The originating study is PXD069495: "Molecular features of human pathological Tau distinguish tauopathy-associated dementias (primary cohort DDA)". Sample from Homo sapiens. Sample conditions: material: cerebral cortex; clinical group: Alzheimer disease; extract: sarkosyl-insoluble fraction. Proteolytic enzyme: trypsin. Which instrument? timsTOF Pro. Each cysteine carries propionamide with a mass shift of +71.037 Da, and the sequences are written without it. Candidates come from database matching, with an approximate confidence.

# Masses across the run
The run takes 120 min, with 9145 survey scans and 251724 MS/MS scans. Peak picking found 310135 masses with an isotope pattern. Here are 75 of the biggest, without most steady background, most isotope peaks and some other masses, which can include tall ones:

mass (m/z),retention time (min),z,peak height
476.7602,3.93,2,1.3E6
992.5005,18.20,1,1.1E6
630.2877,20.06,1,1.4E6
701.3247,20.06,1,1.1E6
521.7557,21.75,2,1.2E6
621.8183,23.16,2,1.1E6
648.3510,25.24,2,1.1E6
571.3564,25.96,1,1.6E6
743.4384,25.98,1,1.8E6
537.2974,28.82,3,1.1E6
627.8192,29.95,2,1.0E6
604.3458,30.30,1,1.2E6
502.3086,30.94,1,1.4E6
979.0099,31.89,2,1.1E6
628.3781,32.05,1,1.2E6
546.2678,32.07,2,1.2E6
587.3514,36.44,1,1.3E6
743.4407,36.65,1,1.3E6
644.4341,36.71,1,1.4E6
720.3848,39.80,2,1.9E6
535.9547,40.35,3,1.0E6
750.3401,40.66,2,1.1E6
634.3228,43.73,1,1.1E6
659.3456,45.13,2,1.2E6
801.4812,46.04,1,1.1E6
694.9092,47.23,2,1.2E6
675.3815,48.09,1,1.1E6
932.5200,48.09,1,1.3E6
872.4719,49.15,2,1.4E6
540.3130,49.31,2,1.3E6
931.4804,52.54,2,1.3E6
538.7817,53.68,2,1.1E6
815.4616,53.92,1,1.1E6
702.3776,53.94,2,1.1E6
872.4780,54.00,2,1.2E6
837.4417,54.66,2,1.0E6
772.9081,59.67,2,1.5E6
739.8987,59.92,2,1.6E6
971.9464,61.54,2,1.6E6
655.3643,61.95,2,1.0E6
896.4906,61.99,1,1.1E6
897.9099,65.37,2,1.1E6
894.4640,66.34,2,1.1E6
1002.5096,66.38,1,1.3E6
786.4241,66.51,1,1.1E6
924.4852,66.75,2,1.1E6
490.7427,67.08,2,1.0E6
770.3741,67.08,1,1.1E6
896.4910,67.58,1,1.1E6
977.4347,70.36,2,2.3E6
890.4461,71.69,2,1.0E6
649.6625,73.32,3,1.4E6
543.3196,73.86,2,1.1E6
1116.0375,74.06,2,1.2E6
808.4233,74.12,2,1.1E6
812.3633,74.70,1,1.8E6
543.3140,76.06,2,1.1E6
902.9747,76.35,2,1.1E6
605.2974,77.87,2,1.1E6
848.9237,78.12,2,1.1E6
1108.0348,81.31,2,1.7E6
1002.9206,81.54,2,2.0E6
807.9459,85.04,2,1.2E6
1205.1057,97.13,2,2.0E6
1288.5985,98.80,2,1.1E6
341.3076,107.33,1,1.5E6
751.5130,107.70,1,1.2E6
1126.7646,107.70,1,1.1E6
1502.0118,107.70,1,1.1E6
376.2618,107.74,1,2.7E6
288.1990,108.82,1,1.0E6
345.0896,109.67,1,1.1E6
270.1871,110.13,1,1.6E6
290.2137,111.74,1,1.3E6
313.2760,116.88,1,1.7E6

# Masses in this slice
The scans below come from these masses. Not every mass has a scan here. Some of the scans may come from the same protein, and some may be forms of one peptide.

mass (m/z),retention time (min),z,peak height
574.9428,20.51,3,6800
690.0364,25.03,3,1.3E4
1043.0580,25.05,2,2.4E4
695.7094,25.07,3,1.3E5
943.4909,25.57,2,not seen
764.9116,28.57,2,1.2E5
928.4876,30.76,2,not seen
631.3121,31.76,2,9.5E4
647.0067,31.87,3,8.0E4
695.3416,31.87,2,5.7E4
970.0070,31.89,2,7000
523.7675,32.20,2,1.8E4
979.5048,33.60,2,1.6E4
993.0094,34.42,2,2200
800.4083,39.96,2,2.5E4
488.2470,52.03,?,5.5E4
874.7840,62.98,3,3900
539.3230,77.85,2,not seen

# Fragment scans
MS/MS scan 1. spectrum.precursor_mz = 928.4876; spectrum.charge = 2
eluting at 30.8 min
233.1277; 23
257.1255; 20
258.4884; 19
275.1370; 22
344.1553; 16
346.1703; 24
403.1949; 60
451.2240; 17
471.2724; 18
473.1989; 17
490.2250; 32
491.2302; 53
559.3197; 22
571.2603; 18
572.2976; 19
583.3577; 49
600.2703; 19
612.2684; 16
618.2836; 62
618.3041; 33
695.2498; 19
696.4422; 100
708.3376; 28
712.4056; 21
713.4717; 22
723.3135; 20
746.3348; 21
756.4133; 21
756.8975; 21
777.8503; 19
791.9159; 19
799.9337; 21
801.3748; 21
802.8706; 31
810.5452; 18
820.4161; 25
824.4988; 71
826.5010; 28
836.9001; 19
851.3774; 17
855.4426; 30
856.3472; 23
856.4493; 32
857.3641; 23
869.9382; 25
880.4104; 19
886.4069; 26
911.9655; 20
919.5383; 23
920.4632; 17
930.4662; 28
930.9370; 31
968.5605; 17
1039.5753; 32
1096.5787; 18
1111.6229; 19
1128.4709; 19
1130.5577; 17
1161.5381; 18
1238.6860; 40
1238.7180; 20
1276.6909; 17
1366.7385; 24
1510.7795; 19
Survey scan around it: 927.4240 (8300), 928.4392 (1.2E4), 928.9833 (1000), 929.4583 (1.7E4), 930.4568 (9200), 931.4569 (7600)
Identified fragments: y2 +QQ at 275.14 | y3 +A at 346.17 | y4 +G at 403.19 | y5 +S at 490.23 | y6 +Q at 618.28 | y7 +Q at 746.33 | b6 at 583.36 | b7 +L at 696.44 | b8 +Q at 824.50 | b10 +SQ at 1039.58 | b12 +AQ at 1238.69 | b13 +Q at 1366.74 | b15 +SG at 1510.78 | b17^2 +AQ at 855.44 | y2-H2O at 257.13 | y5-NH3 at 473.20 | y6-H2O at 600.27 | internal QSQ at 344.16
Top candidate: KAAAQLLQSQAQQSGAQQ
Match confidence: 99%
Competing matches: none

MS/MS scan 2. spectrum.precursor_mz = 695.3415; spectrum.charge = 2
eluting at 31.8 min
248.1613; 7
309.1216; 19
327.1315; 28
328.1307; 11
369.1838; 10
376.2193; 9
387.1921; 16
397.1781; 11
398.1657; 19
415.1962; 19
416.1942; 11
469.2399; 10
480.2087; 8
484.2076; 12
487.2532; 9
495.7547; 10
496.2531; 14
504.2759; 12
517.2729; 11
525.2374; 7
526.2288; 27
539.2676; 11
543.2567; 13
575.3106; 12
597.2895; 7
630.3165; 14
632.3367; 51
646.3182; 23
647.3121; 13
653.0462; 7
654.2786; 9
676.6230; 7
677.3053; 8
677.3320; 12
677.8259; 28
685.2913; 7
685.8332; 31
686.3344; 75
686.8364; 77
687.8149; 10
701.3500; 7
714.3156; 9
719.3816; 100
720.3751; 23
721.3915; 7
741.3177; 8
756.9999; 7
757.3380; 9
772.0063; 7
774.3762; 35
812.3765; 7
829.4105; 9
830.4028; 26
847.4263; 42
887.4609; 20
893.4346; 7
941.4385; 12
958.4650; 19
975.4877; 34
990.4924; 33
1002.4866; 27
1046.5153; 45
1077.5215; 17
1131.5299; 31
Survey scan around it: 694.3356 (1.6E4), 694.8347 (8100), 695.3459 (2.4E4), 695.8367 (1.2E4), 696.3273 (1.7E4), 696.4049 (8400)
Identified fragments: y2 +TK at 248.16 | y3 +Q at 376.22 | y4 +Q at 504.28 | y5 +A at 575.31 | y6 +G at 632.34 | y7 +S at 719.38 | y8 +Q at 847.43 | y9 +Q at 975.49 | y10 +A at 1046.52 | b4 at 415.20 | b5 +Q at 543.26 | y4-NH3 at 487.25 | y7-H2O at 701.35 | y8-H2O at 829.41 | y8-NH3 at 830.40 | y9-NH3 at 958.47 | b3-NH3 at 327.13 | b4-H2O at 397.18 | b4-NH3 at 398.17 | b5-H2O at 525.24 | b5-NH3 at 526.23 | b6-NH3 at 654.28 | b7-NH3 at 741.32 | precursor-H2O^2 at 686.33 | precursor-NH3^2 at 686.84
Top candidate: QSQAQQSGAQQTK
Match confidence: 99%
Competing matches: none

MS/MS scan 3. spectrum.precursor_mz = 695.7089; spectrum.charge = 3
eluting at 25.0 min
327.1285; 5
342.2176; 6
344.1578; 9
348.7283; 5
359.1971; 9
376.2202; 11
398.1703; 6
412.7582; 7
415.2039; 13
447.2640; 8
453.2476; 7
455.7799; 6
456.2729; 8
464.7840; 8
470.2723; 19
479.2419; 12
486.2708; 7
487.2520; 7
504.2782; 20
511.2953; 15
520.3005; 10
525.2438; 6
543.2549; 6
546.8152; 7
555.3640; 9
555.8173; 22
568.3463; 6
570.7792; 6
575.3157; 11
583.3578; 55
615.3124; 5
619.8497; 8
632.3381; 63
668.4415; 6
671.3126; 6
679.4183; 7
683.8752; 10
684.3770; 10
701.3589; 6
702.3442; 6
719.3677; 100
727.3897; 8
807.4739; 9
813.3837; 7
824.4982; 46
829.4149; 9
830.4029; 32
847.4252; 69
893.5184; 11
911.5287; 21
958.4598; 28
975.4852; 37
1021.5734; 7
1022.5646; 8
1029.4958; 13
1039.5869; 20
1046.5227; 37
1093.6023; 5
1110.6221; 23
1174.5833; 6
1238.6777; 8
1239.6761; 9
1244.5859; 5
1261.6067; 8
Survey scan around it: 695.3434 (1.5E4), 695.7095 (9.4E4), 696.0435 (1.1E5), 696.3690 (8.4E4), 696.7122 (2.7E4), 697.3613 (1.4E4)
Compared with scan 1, the neutral mass is about 229.14 Da heavier. Shared peaks include that scan's b6, b8, b10 and b12. Shifted by that mass: that scan's y2 to 504.28 (y4 here), y3 to 575.32 (y5 here), y4 to 632.34 (y6 here), y5 to 719.37 (y7 here), y6 to 847.43 (y8 here).
Identified fragments: y3 +QTK at 376.22 | y4 +Q at 504.28 | y5 +A at 575.32 | y6 +G at 632.34 | y7 +S at 719.37 | y8 +Q at 847.43 | y9 +Q at 975.49 | y10 +A at 1046.52 | y11 +Q at 1174.58 | y12 +S at 1261.61 | b4 at 342.22 | b5 +Q at 470.27 | b6 +L at 583.36 | b7^2 +L at 348.73 | b8 +Q at 824.50 | b8^2 at 412.76 | b9 +S at 911.53 | b9^2 at 456.27 | b10 +Q at 1039.59 | b10^2 at 520.30 | b11 +A at 1110.62 | b11^2 at 555.82 | b12 +Q at 1238.68 | b12^2 at 619.85 | b13^2 +Q at 683.88 | b14^2 +S at 727.39 | y3-NH3 at 359.20 | y4-H2O at 486.27 | y4-NH3 at 487.25 | y6-NH3 at 615.31 | y7-H2O at 701.36 | y7-NH3 at 702.34 | y8-H2O at 829.41 | y8-NH3 at 830.40 | y9-NH3 at 958.46 | y9-H2O^2 at 479.24 | y10-NH3 at 1029.50 | y12-NH3 at 1244.59 | b5-NH3 at 453.25 | b7-NH3 at 679.42 | b8-NH3 at 807.47 | b9-H2O at 893.52 | b9-H2O^2 at 447.26 | b10-H2O at 1021.57 | b10-NH3 at 1022.56 | b10-H2O^2 at 511.30 | b11-NH3 at 1093.60 | b11-H2O^2 at 546.82 | a6 at 555.36 | internal QSQ at 344.16 | b13^2 iso1 at 684.38 | b12 iso1 at 1239.68
Top candidate: KAAAQLLQSQAQQSGAQQTK
Match confidence: 99%
Competing matches: none

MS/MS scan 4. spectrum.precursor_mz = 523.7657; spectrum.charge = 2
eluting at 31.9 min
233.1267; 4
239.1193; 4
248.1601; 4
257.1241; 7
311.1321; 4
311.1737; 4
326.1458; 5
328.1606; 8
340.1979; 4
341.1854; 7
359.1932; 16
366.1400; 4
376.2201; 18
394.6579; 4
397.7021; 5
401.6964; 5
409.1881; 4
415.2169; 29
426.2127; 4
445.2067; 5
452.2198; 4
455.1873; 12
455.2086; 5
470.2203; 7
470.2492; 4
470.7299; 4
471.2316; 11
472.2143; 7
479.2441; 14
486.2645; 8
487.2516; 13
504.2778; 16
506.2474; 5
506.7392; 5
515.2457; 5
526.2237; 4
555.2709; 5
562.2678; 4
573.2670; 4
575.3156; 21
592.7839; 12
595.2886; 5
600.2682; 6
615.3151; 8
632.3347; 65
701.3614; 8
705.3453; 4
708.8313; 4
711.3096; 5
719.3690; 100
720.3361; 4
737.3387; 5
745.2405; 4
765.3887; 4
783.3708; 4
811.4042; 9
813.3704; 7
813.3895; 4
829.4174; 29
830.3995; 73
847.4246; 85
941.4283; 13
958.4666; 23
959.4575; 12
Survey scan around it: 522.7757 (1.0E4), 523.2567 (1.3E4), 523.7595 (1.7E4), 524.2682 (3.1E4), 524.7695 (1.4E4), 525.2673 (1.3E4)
Against scan 2, this peptide measures about 343.15 Da lighter. The peaks in common include that scan's y2, y3, y4, y5, y6, y7 and y8.
Identified fragments: y2 +TK at 248.16 | y3 +Q at 376.22 | y4 +Q at 504.28 | y5 +A at 575.32 | y6 +G at 632.33 | y7 +S at 719.37 | y8 +Q at 847.42 | b3 +AQQ at 328.16 | b5 +SG at 472.21 | y3-NH3 at 359.19 | y4-H2O at 486.26 | y4-NH3 at 487.25 | y6-NH3 at 615.32 | y7-H2O at 701.36 | y8-H2O at 829.42 | y8-NH3 at 830.40 | y9-NH3 at 958.47 | y9-H2O^2 at 479.24 | b3-NH3 at 311.13 | b5-NH3 at 455.19 | b6-NH3 at 526.22 | precursor-NH3^2 at 515.25 | internal QQ at 257.12
Top candidate: AQQSGAQQTK
Match confidence: 99%
Competing matches: none

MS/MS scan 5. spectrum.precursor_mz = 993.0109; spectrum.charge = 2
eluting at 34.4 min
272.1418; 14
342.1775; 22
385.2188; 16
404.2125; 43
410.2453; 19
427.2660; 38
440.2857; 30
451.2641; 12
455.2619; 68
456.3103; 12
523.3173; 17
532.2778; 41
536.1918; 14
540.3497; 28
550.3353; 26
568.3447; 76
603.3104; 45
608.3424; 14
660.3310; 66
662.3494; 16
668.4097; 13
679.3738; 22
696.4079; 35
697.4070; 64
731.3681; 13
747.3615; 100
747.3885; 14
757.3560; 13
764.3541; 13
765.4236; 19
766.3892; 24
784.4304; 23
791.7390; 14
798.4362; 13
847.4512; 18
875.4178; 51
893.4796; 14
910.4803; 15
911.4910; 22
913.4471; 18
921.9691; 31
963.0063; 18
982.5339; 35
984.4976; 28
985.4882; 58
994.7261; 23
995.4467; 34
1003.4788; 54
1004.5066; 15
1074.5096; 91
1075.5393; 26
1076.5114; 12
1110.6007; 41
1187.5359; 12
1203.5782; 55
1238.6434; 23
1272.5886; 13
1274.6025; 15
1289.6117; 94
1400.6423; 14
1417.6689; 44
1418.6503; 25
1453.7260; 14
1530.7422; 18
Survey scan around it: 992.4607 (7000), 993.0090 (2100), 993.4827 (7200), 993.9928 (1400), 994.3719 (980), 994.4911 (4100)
Identified fragments: y3 +QT[+27.9949]K at 404.21 | y4 +Q at 532.28 | y5 +A at 603.31 | y6 +G at 660.33 | y7 +S at 747.36 | y8 +Q at 875.42 | y9 +Q at 1003.48 | y10 +A at 1074.51 | y12 +SQ at 1289.61 | y13 +Q at 1417.67 | y14 +L at 1530.74 | y17^2 +AQL at 921.97 | b4 at 342.18 | b5 +L at 455.26 | b6 +L at 568.34 | b7 +Q at 696.41 | b9 +SQ at 911.49 | b10 +A at 982.53 | b11 +Q at 1110.60 | b12 +Q at 1238.64 | b15 +SGA at 1453.73 | y9-H2O at 985.49 | y12-NH3 at 1272.59 | y13-NH3 at 1400.64 | y14-NH3^2 at 757.36 | y17-NH3^2 at 913.45 | b6-H2O at 550.34 | b7-NH3 at 679.37 | b8-H2O at 765.42 | b9-H2O at 893.48 | a5 at 427.27 | a6 at 540.35 | a7 at 668.41 | precursor-NH3^2 at 984.50
Top candidate: AAAQLLQSQAQQSGAQQT[+27.9949]K
Match confidence: 85%
Competing matches: none

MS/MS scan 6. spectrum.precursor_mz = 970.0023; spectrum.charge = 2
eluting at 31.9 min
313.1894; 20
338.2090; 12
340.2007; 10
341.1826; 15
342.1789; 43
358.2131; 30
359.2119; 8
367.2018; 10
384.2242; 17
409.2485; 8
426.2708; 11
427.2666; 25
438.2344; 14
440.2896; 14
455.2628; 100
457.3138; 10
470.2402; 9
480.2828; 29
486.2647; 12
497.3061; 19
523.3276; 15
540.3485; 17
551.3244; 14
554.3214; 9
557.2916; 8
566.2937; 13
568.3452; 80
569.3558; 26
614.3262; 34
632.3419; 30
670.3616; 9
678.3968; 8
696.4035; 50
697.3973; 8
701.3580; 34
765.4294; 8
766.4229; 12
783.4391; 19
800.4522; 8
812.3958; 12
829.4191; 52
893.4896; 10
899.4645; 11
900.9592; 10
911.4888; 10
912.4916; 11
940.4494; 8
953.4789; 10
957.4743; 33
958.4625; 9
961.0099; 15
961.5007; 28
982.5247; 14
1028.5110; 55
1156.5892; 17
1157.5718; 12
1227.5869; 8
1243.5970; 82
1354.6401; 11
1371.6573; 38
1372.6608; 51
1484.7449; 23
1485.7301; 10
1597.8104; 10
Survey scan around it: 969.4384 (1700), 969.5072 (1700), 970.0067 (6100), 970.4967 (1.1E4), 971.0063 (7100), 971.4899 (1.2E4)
Relative to scan 5, the neutral mass is about 46.02 Da lighter. The peaks in common include that scan's b4, b5, b6, b7, b9 and b10. Shifted by that mass: that scan's y4 to 486.26, y6 to 614.33, y7 to 701.36, y8 to 829.42, y9 to 957.47.
Identified fragments: y3 +QT[-18.0106]K at 358.21 | y4 +Q at 486.26 | y6 +GA at 614.33 | y7 +S at 701.36 | y8 +Q at 829.42 | y9 +Q at 957.47 | y10 +A at 1028.51 | y11 +Q at 1156.59 | y12 +S at 1243.60 | y13 +Q at 1371.66 | y14 +L at 1484.74 | y15 +L at 1597.81 | b4 at 342.18 | b5 +L at 455.26 | b6 +L at 568.35 | b7 +Q at 696.40 | b8 +S at 783.44 | b9 +Q at 911.49 | b10 +A at 982.52 | y3-H2O at 340.20 | y3-NH3 at 341.18 | y8-NH3 at 812.40 | y9-NH3 at 940.45 | y9-H2O^2 at 470.24 | y13-NH3 at 1354.64 | b5-NH3 at 438.23 | b6-NH3 at 551.32 | b7-H2O at 678.40 | b8-H2O at 765.43 | b8-NH3 at 766.42 | b9-H2O at 893.49 | a5 at 427.27 | a6 at 540.35 | precursor-H2O^2 at 961.01 | precursor-NH3^2 at 961.50 | internal AQL at 313.19 | internal AAQL at 384.22 | internal AQLL at 426.27 | b9 iso1 at 912.49 | y13 iso1 at 1372.66
Top candidate: AAAQLLQSQAQQSGAQQT[-18.0106]K
Match confidence: 90%
Competing matches: none

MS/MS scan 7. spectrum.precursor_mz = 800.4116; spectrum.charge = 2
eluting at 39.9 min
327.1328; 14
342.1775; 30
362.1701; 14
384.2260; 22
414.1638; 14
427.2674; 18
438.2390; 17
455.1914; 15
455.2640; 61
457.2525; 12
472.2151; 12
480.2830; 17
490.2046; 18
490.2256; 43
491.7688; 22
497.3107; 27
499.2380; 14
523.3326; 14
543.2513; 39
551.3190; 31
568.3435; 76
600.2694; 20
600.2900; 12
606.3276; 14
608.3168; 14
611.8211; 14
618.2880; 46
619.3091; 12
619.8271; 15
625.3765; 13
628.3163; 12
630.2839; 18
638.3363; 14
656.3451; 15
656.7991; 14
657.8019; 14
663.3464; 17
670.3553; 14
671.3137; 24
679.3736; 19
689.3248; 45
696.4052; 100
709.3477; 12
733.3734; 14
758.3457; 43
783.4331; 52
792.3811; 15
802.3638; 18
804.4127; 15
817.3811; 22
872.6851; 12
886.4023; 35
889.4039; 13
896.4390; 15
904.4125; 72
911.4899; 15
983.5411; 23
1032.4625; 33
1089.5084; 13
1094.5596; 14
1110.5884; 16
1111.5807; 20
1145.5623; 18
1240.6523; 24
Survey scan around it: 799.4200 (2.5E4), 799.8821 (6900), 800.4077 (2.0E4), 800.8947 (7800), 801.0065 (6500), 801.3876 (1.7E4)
Relative to scan 1, this peptide measures about 256.15 Da lighter. Moved by the same mass: scan 1's b8 to 568.34 (b6 here), b10 to 783.43 (b8 here), b13 to 1110.59 (b11 here).
Identified fragments: y4 at 362.17 | y5 +Q at 490.23 | y6 +Q at 618.29 | y7 +A at 689.32 | y8 +Q at 817.38 | y9 +S at 904.41 | y10 +Q at 1032.46 | y11 +L at 1145.56 | b4 at 342.18 | b5 +L at 455.26 | b6 +L at 568.34 | b7 +Q at 696.41 | b8 +S at 783.43 | b9 +Q at 911.49 | b11 +AQ at 1110.59 | y5-H2O at 472.22 | y6-H2O at 600.27 | y7-H2O at 671.31 | y9-H2O at 886.40 | y12-H2O at 1240.65 | b5-NH3 at 438.24 | b6-NH3 at 551.32 | b7-NH3 at 679.37 | a5 at 427.27 | internal AAQL at 384.23
Top candidate: AAAQLLQSQAQQSGAQ
Match confidence: 99%
Competing matches: none

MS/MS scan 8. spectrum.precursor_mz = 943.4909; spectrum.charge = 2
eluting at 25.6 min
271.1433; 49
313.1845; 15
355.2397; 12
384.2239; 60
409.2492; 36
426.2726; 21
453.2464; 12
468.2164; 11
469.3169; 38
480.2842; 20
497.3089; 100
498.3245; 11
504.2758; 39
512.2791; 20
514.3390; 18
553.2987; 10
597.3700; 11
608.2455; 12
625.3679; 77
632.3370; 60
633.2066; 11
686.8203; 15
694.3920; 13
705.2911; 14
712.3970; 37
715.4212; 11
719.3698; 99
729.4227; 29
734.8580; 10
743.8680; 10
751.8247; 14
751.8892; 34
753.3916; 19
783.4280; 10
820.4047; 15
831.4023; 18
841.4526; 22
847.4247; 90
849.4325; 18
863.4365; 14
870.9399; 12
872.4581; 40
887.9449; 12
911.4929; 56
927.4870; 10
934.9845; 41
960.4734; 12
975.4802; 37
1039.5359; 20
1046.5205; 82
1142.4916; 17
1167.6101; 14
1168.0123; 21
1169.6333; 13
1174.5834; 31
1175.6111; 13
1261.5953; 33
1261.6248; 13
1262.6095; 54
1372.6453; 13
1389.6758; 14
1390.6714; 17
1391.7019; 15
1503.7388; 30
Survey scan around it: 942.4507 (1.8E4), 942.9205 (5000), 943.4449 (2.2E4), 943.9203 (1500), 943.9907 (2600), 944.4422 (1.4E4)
Relative to scan 3, this peptide measures about 199.14 Da lighter. The peaks in common include scan 3's y4, y6, y7, y8, y9, y10, y11 and y12. Moved by the same mass: that scan's b6 to 384.22 (b4 here), b8 to 625.37 (b6 here), b9 to 712.40 (b7 here), b11 to 911.49 (b9 here), b12 to 1039.54 (b10 here).
Identified fragments: y4 at 504.28 | y6 +GA at 632.34 | y7 +S at 719.37 | y8 +Q at 847.42 | y9 +Q at 975.48 | y10 +A at 1046.52 | y11 +Q at 1174.58 | y12 +S at 1261.62 | y13 +Q at 1389.68 | y14^2 +L at 751.89 | y16^2 +QL at 872.46 | b3 +AAQ at 271.14 | b4 +L at 384.22 | b5 +L at 497.31 | b6 +Q at 625.37 | b7 +S at 712.40 | b9 +QA at 911.49 | b10 +Q at 1039.54 | b11 +Q at 1167.61 | y13-NH3 at 1372.65 | y13-NH3^2 at 686.82 | y16-H2O^2 at 863.44 | b5-NH3 at 480.28 | b7-H2O at 694.39 | a5 at 469.32 | a6 at 597.37 | precursor-NH3^2 at 934.98 | internal AQLL at 426.27 | y13 iso1 at 1390.67
Top candidate: AAQLLQSQAQQSGAQQTK
Match confidence: 99%
Competing matches: none

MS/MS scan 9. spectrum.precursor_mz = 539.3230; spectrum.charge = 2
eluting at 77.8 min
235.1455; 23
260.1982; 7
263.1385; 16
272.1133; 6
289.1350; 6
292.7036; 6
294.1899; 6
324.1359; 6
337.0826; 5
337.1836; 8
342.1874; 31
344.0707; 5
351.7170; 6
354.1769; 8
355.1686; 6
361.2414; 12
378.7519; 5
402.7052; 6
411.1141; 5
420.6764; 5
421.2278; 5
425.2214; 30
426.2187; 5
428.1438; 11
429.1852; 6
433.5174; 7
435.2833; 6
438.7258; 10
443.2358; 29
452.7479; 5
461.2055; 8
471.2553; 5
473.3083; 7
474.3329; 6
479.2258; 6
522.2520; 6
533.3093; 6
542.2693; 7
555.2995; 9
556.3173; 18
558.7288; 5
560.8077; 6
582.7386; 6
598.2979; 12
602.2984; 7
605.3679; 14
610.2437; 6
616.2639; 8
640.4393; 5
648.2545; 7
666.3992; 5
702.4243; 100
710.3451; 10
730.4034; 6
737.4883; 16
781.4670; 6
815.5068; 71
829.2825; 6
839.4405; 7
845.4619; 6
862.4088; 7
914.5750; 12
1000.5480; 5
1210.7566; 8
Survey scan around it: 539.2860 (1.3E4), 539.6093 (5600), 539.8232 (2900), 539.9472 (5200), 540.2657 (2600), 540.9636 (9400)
Identified fragments: y2 +IK at 260.20 | y3 +T at 361.24 | y4 +L at 474.33 | y5 +M at 605.37 | y6 +P at 702.42 | y6^2 at 351.72 | y7 +L at 815.51 | y8 +V at 914.58 | b2 +YV at 263.14 | a2 at 235.15 | internal LPM at 342.19 | internal PMLT at 443.24 | internal PMLTI at 556.32
Top candidate: YVLPMLTIK
Match confidence: 99%
Competing matches: none

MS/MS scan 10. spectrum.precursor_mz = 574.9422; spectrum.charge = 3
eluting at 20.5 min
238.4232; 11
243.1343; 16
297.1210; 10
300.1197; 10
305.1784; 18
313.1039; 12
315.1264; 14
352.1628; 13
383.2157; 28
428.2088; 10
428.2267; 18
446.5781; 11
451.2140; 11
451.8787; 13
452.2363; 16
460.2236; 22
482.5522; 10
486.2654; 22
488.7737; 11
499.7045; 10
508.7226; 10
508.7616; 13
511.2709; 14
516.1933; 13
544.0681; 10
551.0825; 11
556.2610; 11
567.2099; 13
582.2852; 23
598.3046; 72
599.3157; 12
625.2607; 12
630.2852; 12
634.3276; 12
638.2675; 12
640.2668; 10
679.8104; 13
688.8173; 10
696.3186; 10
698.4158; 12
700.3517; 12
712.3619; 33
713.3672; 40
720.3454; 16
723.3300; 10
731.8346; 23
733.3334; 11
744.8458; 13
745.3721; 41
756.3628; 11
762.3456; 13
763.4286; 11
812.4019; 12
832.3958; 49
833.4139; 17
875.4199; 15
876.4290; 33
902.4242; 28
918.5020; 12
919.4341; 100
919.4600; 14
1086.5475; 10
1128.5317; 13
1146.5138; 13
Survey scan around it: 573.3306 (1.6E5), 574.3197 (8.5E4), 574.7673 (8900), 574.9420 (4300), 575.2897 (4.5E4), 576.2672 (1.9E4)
Identified fragments: nothing assigned
Top candidate: none found

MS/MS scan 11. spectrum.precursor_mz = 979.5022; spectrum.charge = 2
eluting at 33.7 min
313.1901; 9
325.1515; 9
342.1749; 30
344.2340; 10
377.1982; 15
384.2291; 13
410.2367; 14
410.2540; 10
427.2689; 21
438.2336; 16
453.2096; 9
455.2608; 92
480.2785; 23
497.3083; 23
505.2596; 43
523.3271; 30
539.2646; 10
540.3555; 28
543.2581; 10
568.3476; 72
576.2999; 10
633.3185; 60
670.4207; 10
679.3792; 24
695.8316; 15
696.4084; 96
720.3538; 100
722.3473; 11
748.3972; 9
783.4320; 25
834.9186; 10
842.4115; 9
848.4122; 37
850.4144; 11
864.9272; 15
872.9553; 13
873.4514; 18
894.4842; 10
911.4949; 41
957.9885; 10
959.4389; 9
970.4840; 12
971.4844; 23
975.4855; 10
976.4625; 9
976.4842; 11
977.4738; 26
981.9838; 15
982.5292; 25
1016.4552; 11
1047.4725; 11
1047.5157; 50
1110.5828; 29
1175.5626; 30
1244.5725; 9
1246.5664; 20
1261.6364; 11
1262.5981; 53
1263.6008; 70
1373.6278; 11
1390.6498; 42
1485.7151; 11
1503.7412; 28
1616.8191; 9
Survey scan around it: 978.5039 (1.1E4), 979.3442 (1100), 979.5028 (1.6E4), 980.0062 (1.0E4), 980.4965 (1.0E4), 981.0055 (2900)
Against scan 6, the neutral mass is about 19.00 Da heavier. The peaks in common include scan 6's b4, b5, b6, b7, b8, b9 and b10. Shifted by that mass: scan 6's y4 to 505.26, y6 to 633.32, y7 to 720.35, y8 to 848.41, y9 to 976.46.
Identified fragments: y3 +Q[+0.9840]TK at 377.20 | y4 +Q at 505.26 | y5 +A at 576.30 | y6 +G at 633.32 | y7 +S at 720.35 | y8 +Q at 848.41 | y9 +Q at 976.46 | y10 +A at 1047.52 | y11 +Q at 1175.56 | y12 +S at 1262.60 | y13 +Q at 1390.65 | y13^2 at 695.83 | y14 +L at 1503.74 | y15 +L at 1616.82 | y16^2 +Q at 872.96 | b4 at 342.17 | b5 +L at 455.26 | b6 +L at 568.35 | b7 +Q at 696.41 | b8 +S at 783.43 | b9 +Q at 911.49 | b10 +A at 982.53 | b11 +Q at 1110.58 | y9-NH3 at 959.44 | y12-H2O at 1244.57 | y13-NH3 at 1373.63 | y14-H2O at 1485.72 | b4-NH3 at 325.15 | b5-NH3 at 438.23 | b7-NH3 at 679.38 | b9-NH3 at 894.48 | a5 at 427.27 | precursor-H2O^2 at 970.48 | y16^2 iso1 at 873.45 | y12 iso1 at 1263.60
Top candidate: AAAQLLQSQAQQSGAQQ[+0.9840]TK
Match confidence: 80%
Competing matches: AAAQLLQSQAQQSGAQ[+0.9840]QTK 15%

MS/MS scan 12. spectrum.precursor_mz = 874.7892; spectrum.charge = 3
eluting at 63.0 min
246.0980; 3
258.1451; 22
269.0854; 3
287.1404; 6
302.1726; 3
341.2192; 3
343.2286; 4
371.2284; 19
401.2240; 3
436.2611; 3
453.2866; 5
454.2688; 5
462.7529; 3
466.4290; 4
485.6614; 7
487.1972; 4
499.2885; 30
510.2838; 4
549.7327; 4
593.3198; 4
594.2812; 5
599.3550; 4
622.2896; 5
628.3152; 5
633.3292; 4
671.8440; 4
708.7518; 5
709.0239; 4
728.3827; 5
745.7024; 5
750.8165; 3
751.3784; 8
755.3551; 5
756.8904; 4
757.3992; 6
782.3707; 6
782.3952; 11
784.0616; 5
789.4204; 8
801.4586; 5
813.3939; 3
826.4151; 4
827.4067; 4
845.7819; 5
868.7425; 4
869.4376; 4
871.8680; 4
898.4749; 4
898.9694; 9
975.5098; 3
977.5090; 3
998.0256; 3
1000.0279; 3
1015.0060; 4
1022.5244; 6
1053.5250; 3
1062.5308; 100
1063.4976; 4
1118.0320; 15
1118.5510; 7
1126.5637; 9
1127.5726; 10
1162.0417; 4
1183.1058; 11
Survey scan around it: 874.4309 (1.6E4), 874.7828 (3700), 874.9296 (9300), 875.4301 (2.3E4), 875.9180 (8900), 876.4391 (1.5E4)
Identified fragments: y7 at 801.46 | y7^2 at 401.22 | y12^2 at 671.84 | y13^2 +I at 728.38 | y14^2 +G at 756.89 | y17^2 +PSV at 898.47 | y20^2 +PGC at 1062.53 | y21^2 +Q at 1126.56 | y22^2 +L at 1183.11 | b3 +SAV at 258.15 | b4 +L at 371.23 | b5 +Q at 499.29 | b8 +PGC at 827.41 | b21^2 at 1053.53 | y21-NH3^2 at 1118.03 | internal VLQ at 341.22 | internal PSVGI at 454.27
Top candidate: SAVLQPGCPSVGIPHSGYVNAQLEK
Match confidence: 90%
Competing matches: none

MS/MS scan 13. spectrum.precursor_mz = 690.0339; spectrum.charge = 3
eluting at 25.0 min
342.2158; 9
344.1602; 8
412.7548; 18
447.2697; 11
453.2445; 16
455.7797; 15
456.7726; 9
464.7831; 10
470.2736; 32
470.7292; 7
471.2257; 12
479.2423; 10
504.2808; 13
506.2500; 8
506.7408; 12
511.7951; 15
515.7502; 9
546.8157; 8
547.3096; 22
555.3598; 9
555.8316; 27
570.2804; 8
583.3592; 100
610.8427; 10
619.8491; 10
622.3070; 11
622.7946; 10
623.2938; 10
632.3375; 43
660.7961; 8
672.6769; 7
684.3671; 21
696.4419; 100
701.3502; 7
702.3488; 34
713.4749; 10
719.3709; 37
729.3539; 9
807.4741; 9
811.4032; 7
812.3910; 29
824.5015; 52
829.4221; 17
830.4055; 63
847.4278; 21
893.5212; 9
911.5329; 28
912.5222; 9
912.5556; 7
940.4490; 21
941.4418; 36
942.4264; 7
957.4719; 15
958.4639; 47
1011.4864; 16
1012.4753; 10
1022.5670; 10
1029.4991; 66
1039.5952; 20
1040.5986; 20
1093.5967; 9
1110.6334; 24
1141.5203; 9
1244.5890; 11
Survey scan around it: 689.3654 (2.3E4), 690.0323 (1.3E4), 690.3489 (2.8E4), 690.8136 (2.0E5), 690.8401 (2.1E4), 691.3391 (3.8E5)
Identified fragments: y4 at 504.28 | y6 +GA at 632.34 | y7 +S at 719.37 | y8 +Q at 847.43 | y9 +Q[-17.0265] at 958.46 | y10 +A at 1029.50 | y12 +SQ at 1244.59 | y12^2 at 622.79 | b4 at 342.22 | b5 +Q at 470.27 | b6 +L at 583.36 | b7 +L at 696.44 | b8 +Q at 824.50 | b8^2 at 412.75 | b9 +S at 911.53 | b10 +Q at 1039.60 | b11 +A at 1110.63 | y7-NH3 at 702.35 | y8-H2O at 829.42 | y8-NH3 at 830.41 | y9-H2O at 940.45 | y9-NH3 at 941.44 | y9-H2O^2 at 470.73 | y9-NH3^2 at 471.23 | y10-H2O at 1011.49 | y10-NH3 at 1012.48 | y10-H2O^2 at 506.25 | y10-NH3^2 at 506.74 | y11-H2O^2 at 570.28 | b5-NH3 at 453.24 | b8-NH3 at 807.47 | b9-H2O at 893.52 | b9-H2O^2 at 447.27 | b10-NH3 at 1022.57 | b11-NH3 at 1093.60 | b11-H2O^2 at 546.82 | b11-NH3^2 at 547.31 | a6 at 555.36 | internal QSQ at 344.16 | y12^2 iso1 at 623.29 | b10 iso1 at 1040.60
Top candidate: KAAAQLLQSQAQ[-17.0265]QSGAQQTK
Match confidence: 45%
Competing matches: KAAAQLLQSQAQQ[-17.0265]SGAQQTK 30%

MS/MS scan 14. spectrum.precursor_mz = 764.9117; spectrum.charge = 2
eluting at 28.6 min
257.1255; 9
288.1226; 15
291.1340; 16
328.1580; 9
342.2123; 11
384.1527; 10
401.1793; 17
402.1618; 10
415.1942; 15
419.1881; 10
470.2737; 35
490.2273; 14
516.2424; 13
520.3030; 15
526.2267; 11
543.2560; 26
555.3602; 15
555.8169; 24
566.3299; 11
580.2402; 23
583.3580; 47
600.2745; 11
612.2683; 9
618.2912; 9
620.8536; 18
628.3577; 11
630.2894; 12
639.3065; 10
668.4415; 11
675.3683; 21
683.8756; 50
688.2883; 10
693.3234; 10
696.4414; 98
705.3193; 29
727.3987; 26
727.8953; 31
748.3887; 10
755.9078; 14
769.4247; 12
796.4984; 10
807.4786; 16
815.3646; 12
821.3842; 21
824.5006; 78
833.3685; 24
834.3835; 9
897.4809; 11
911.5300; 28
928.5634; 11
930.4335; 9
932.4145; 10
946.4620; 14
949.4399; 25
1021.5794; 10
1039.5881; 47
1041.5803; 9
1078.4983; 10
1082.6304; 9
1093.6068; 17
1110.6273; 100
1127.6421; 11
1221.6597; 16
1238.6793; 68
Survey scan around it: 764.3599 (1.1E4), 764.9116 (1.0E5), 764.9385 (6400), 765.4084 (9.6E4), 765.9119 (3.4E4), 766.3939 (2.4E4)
Relative to scan 1, the neutral mass is about 327.15 Da lighter. Shared peaks include scan 1's b6, b7, b8, b10 and b12. Moved by the same mass: scan 1's y6 to 291.13 (y3 here), y7 to 419.19 (y4 here).
Identified fragments: y3 +QSG at 291.13 | y4 +Q at 419.19 | y5 +A at 490.23 | y6 +Q at 618.29 | y7 +S at 705.32 | y8 +Q at 833.37 | y9 +L at 946.46 | b4 at 342.21 | b5 +Q at 470.27 | b6 +L at 583.36 | b7 +L at 696.44 | b8 +Q at 824.50 | b9 +S at 911.53 | b10 +Q at 1039.59 | b10^2 at 520.30 | b11 +A at 1110.63 | b11^2 at 555.82 | b12 +Q at 1238.68 | b13^2 +Q at 683.88 | b14^2 +S at 727.40 | y4-H2O at 401.18 | y4-NH3 at 402.16 | y6-H2O at 600.27 | y7-NH3 at 688.29 | y8-H2O at 815.36 | b6-NH3 at 566.33 | b8-NH3 at 807.48 | b10-H2O at 1021.58 | b11-NH3 at 1093.61 | b12-NH3 at 1221.66 | b13-NH3^2 at 675.37 | a6 at 555.36 | a11 at 1082.63 | precursor-H2O^2 at 755.91 | internal QQ at 257.13 | internal QSQA at 415.19 | b14^2 iso1 at 727.90
Top candidate: KAAAQLLQSQAQQSG
Match confidence: 99%
Competing matches: none

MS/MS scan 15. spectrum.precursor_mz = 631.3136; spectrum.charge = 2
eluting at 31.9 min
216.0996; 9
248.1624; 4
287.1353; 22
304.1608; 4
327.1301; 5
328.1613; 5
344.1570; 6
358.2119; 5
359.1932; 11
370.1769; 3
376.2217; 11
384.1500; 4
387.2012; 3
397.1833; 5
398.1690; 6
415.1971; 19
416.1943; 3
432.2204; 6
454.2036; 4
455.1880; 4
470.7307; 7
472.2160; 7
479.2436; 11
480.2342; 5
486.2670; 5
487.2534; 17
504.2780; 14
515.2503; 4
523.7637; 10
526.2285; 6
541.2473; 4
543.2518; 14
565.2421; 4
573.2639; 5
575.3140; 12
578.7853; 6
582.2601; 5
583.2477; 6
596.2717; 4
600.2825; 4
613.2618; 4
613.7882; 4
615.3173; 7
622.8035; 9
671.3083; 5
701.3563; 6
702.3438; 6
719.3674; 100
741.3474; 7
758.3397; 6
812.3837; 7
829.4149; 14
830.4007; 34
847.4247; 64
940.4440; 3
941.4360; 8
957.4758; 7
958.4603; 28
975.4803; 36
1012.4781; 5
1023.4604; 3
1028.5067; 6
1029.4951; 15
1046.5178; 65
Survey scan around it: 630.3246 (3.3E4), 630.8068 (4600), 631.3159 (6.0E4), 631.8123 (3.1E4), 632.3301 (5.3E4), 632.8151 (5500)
Against scan 2, the neutral mass is about 128.06 Da lighter. Recurring here: that scan's y2, y3, y4, y5, y7, y8, y9 and y10. Moved by the same mass: scan 2's b4 to 287.14 (b3 here), b5 to 415.20 (b4 here).
Identified fragments: y2 +TK at 248.16 | y3 +Q at 376.22 | y4 +Q at 504.28 | y5 +A at 575.31 | y7 +SG at 719.37 | y8 +Q at 847.42 | y9 +Q at 975.48 | y10 +A at 1046.52 | y10^2 at 523.76 | b2 +SQ at 216.10 | b3 +A at 287.14 | b4 +Q at 415.20 | b5 +Q at 543.25 | b8 +SGA at 758.34 | y3-H2O at 358.21 | y3-NH3 at 359.19 | y4-H2O at 486.27 | y4-NH3 at 487.25 | y6-NH3 at 615.32 | y7-H2O at 701.36 | y7-NH3 at 702.34 | y8-H2O at 829.41 | y8-NH3 at 830.40 | y9-H2O at 957.48 | y9-NH3 at 958.46 | y9-H2O^2 at 479.24 | y10-H2O at 1028.51 | y10-NH3 at 1029.50 | y10-NH3^2 at 515.25 | y11-H2O^2 at 578.79 | b4-H2O at 397.18 | b4-NH3 at 398.17 | b5-NH3 at 526.23 | b6-NH3 at 613.26 | a4 at 387.20 | precursor-NH3^2 at 622.80 | internal QAQ at 328.16 | internal QQS at 344.16
Top candidate: SQAQQSGAQQTK
Match confidence: 98%
Competing matches: none

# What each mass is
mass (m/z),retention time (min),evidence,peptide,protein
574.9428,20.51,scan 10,unknown,-
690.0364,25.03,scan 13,KAAAQLLQSQAQ[-17.0265]QSGAQQTK (only a guess),"SEPTIN11, if the peptide is right"
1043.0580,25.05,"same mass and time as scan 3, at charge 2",KAAAQLLQSQAQQSGAQQTK,SEPTIN11
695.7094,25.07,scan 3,KAAAQLLQSQAQQSGAQQTK,SEPTIN11
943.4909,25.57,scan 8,AAQLLQSQAQQSGAQQTK,SEPTIN11
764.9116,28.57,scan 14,KAAAQLLQSQAQQSG,SEPTIN11
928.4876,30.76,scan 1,KAAAQLLQSQAQQSGAQQ,SEPTIN11
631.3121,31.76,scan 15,SQAQQSGAQQTK,SEPTIN11
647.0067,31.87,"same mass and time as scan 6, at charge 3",AAAQLLQSQAQQSGAQQT[-18.0106]K,SEPTIN11
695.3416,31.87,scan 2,QSQAQQSGAQQTK,SEPTIN11
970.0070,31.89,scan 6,AAAQLLQSQAQQSGAQQT[-18.0106]K,SEPTIN11
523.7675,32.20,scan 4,AQQSGAQQTK,SEPTIN11
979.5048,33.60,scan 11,AAAQLLQSQAQQSGAQQ[+0.9840]TK (site uncertain),SEPTIN11
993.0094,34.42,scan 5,AAAQLLQSQAQQSGAQQT[+27.9949]K,SEPTIN11
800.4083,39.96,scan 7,AAAQLLQSQAQQSGAQ,SEPTIN11
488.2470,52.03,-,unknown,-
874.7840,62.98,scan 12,SAVLQPGCPSVGIPHSGYVNAQLEK,VPS18
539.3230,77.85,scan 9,YVLPMLTIK,LARS1

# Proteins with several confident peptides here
- Scans 1, 2, 3, 4, 5, 6, 7, 8, 11, 14 and 15: 9 peptides of Septin-11 (SEPTIN11, Q9NVA2). These scans cover residues 399-418 of its 429 residues. Scan 13 may belong here too.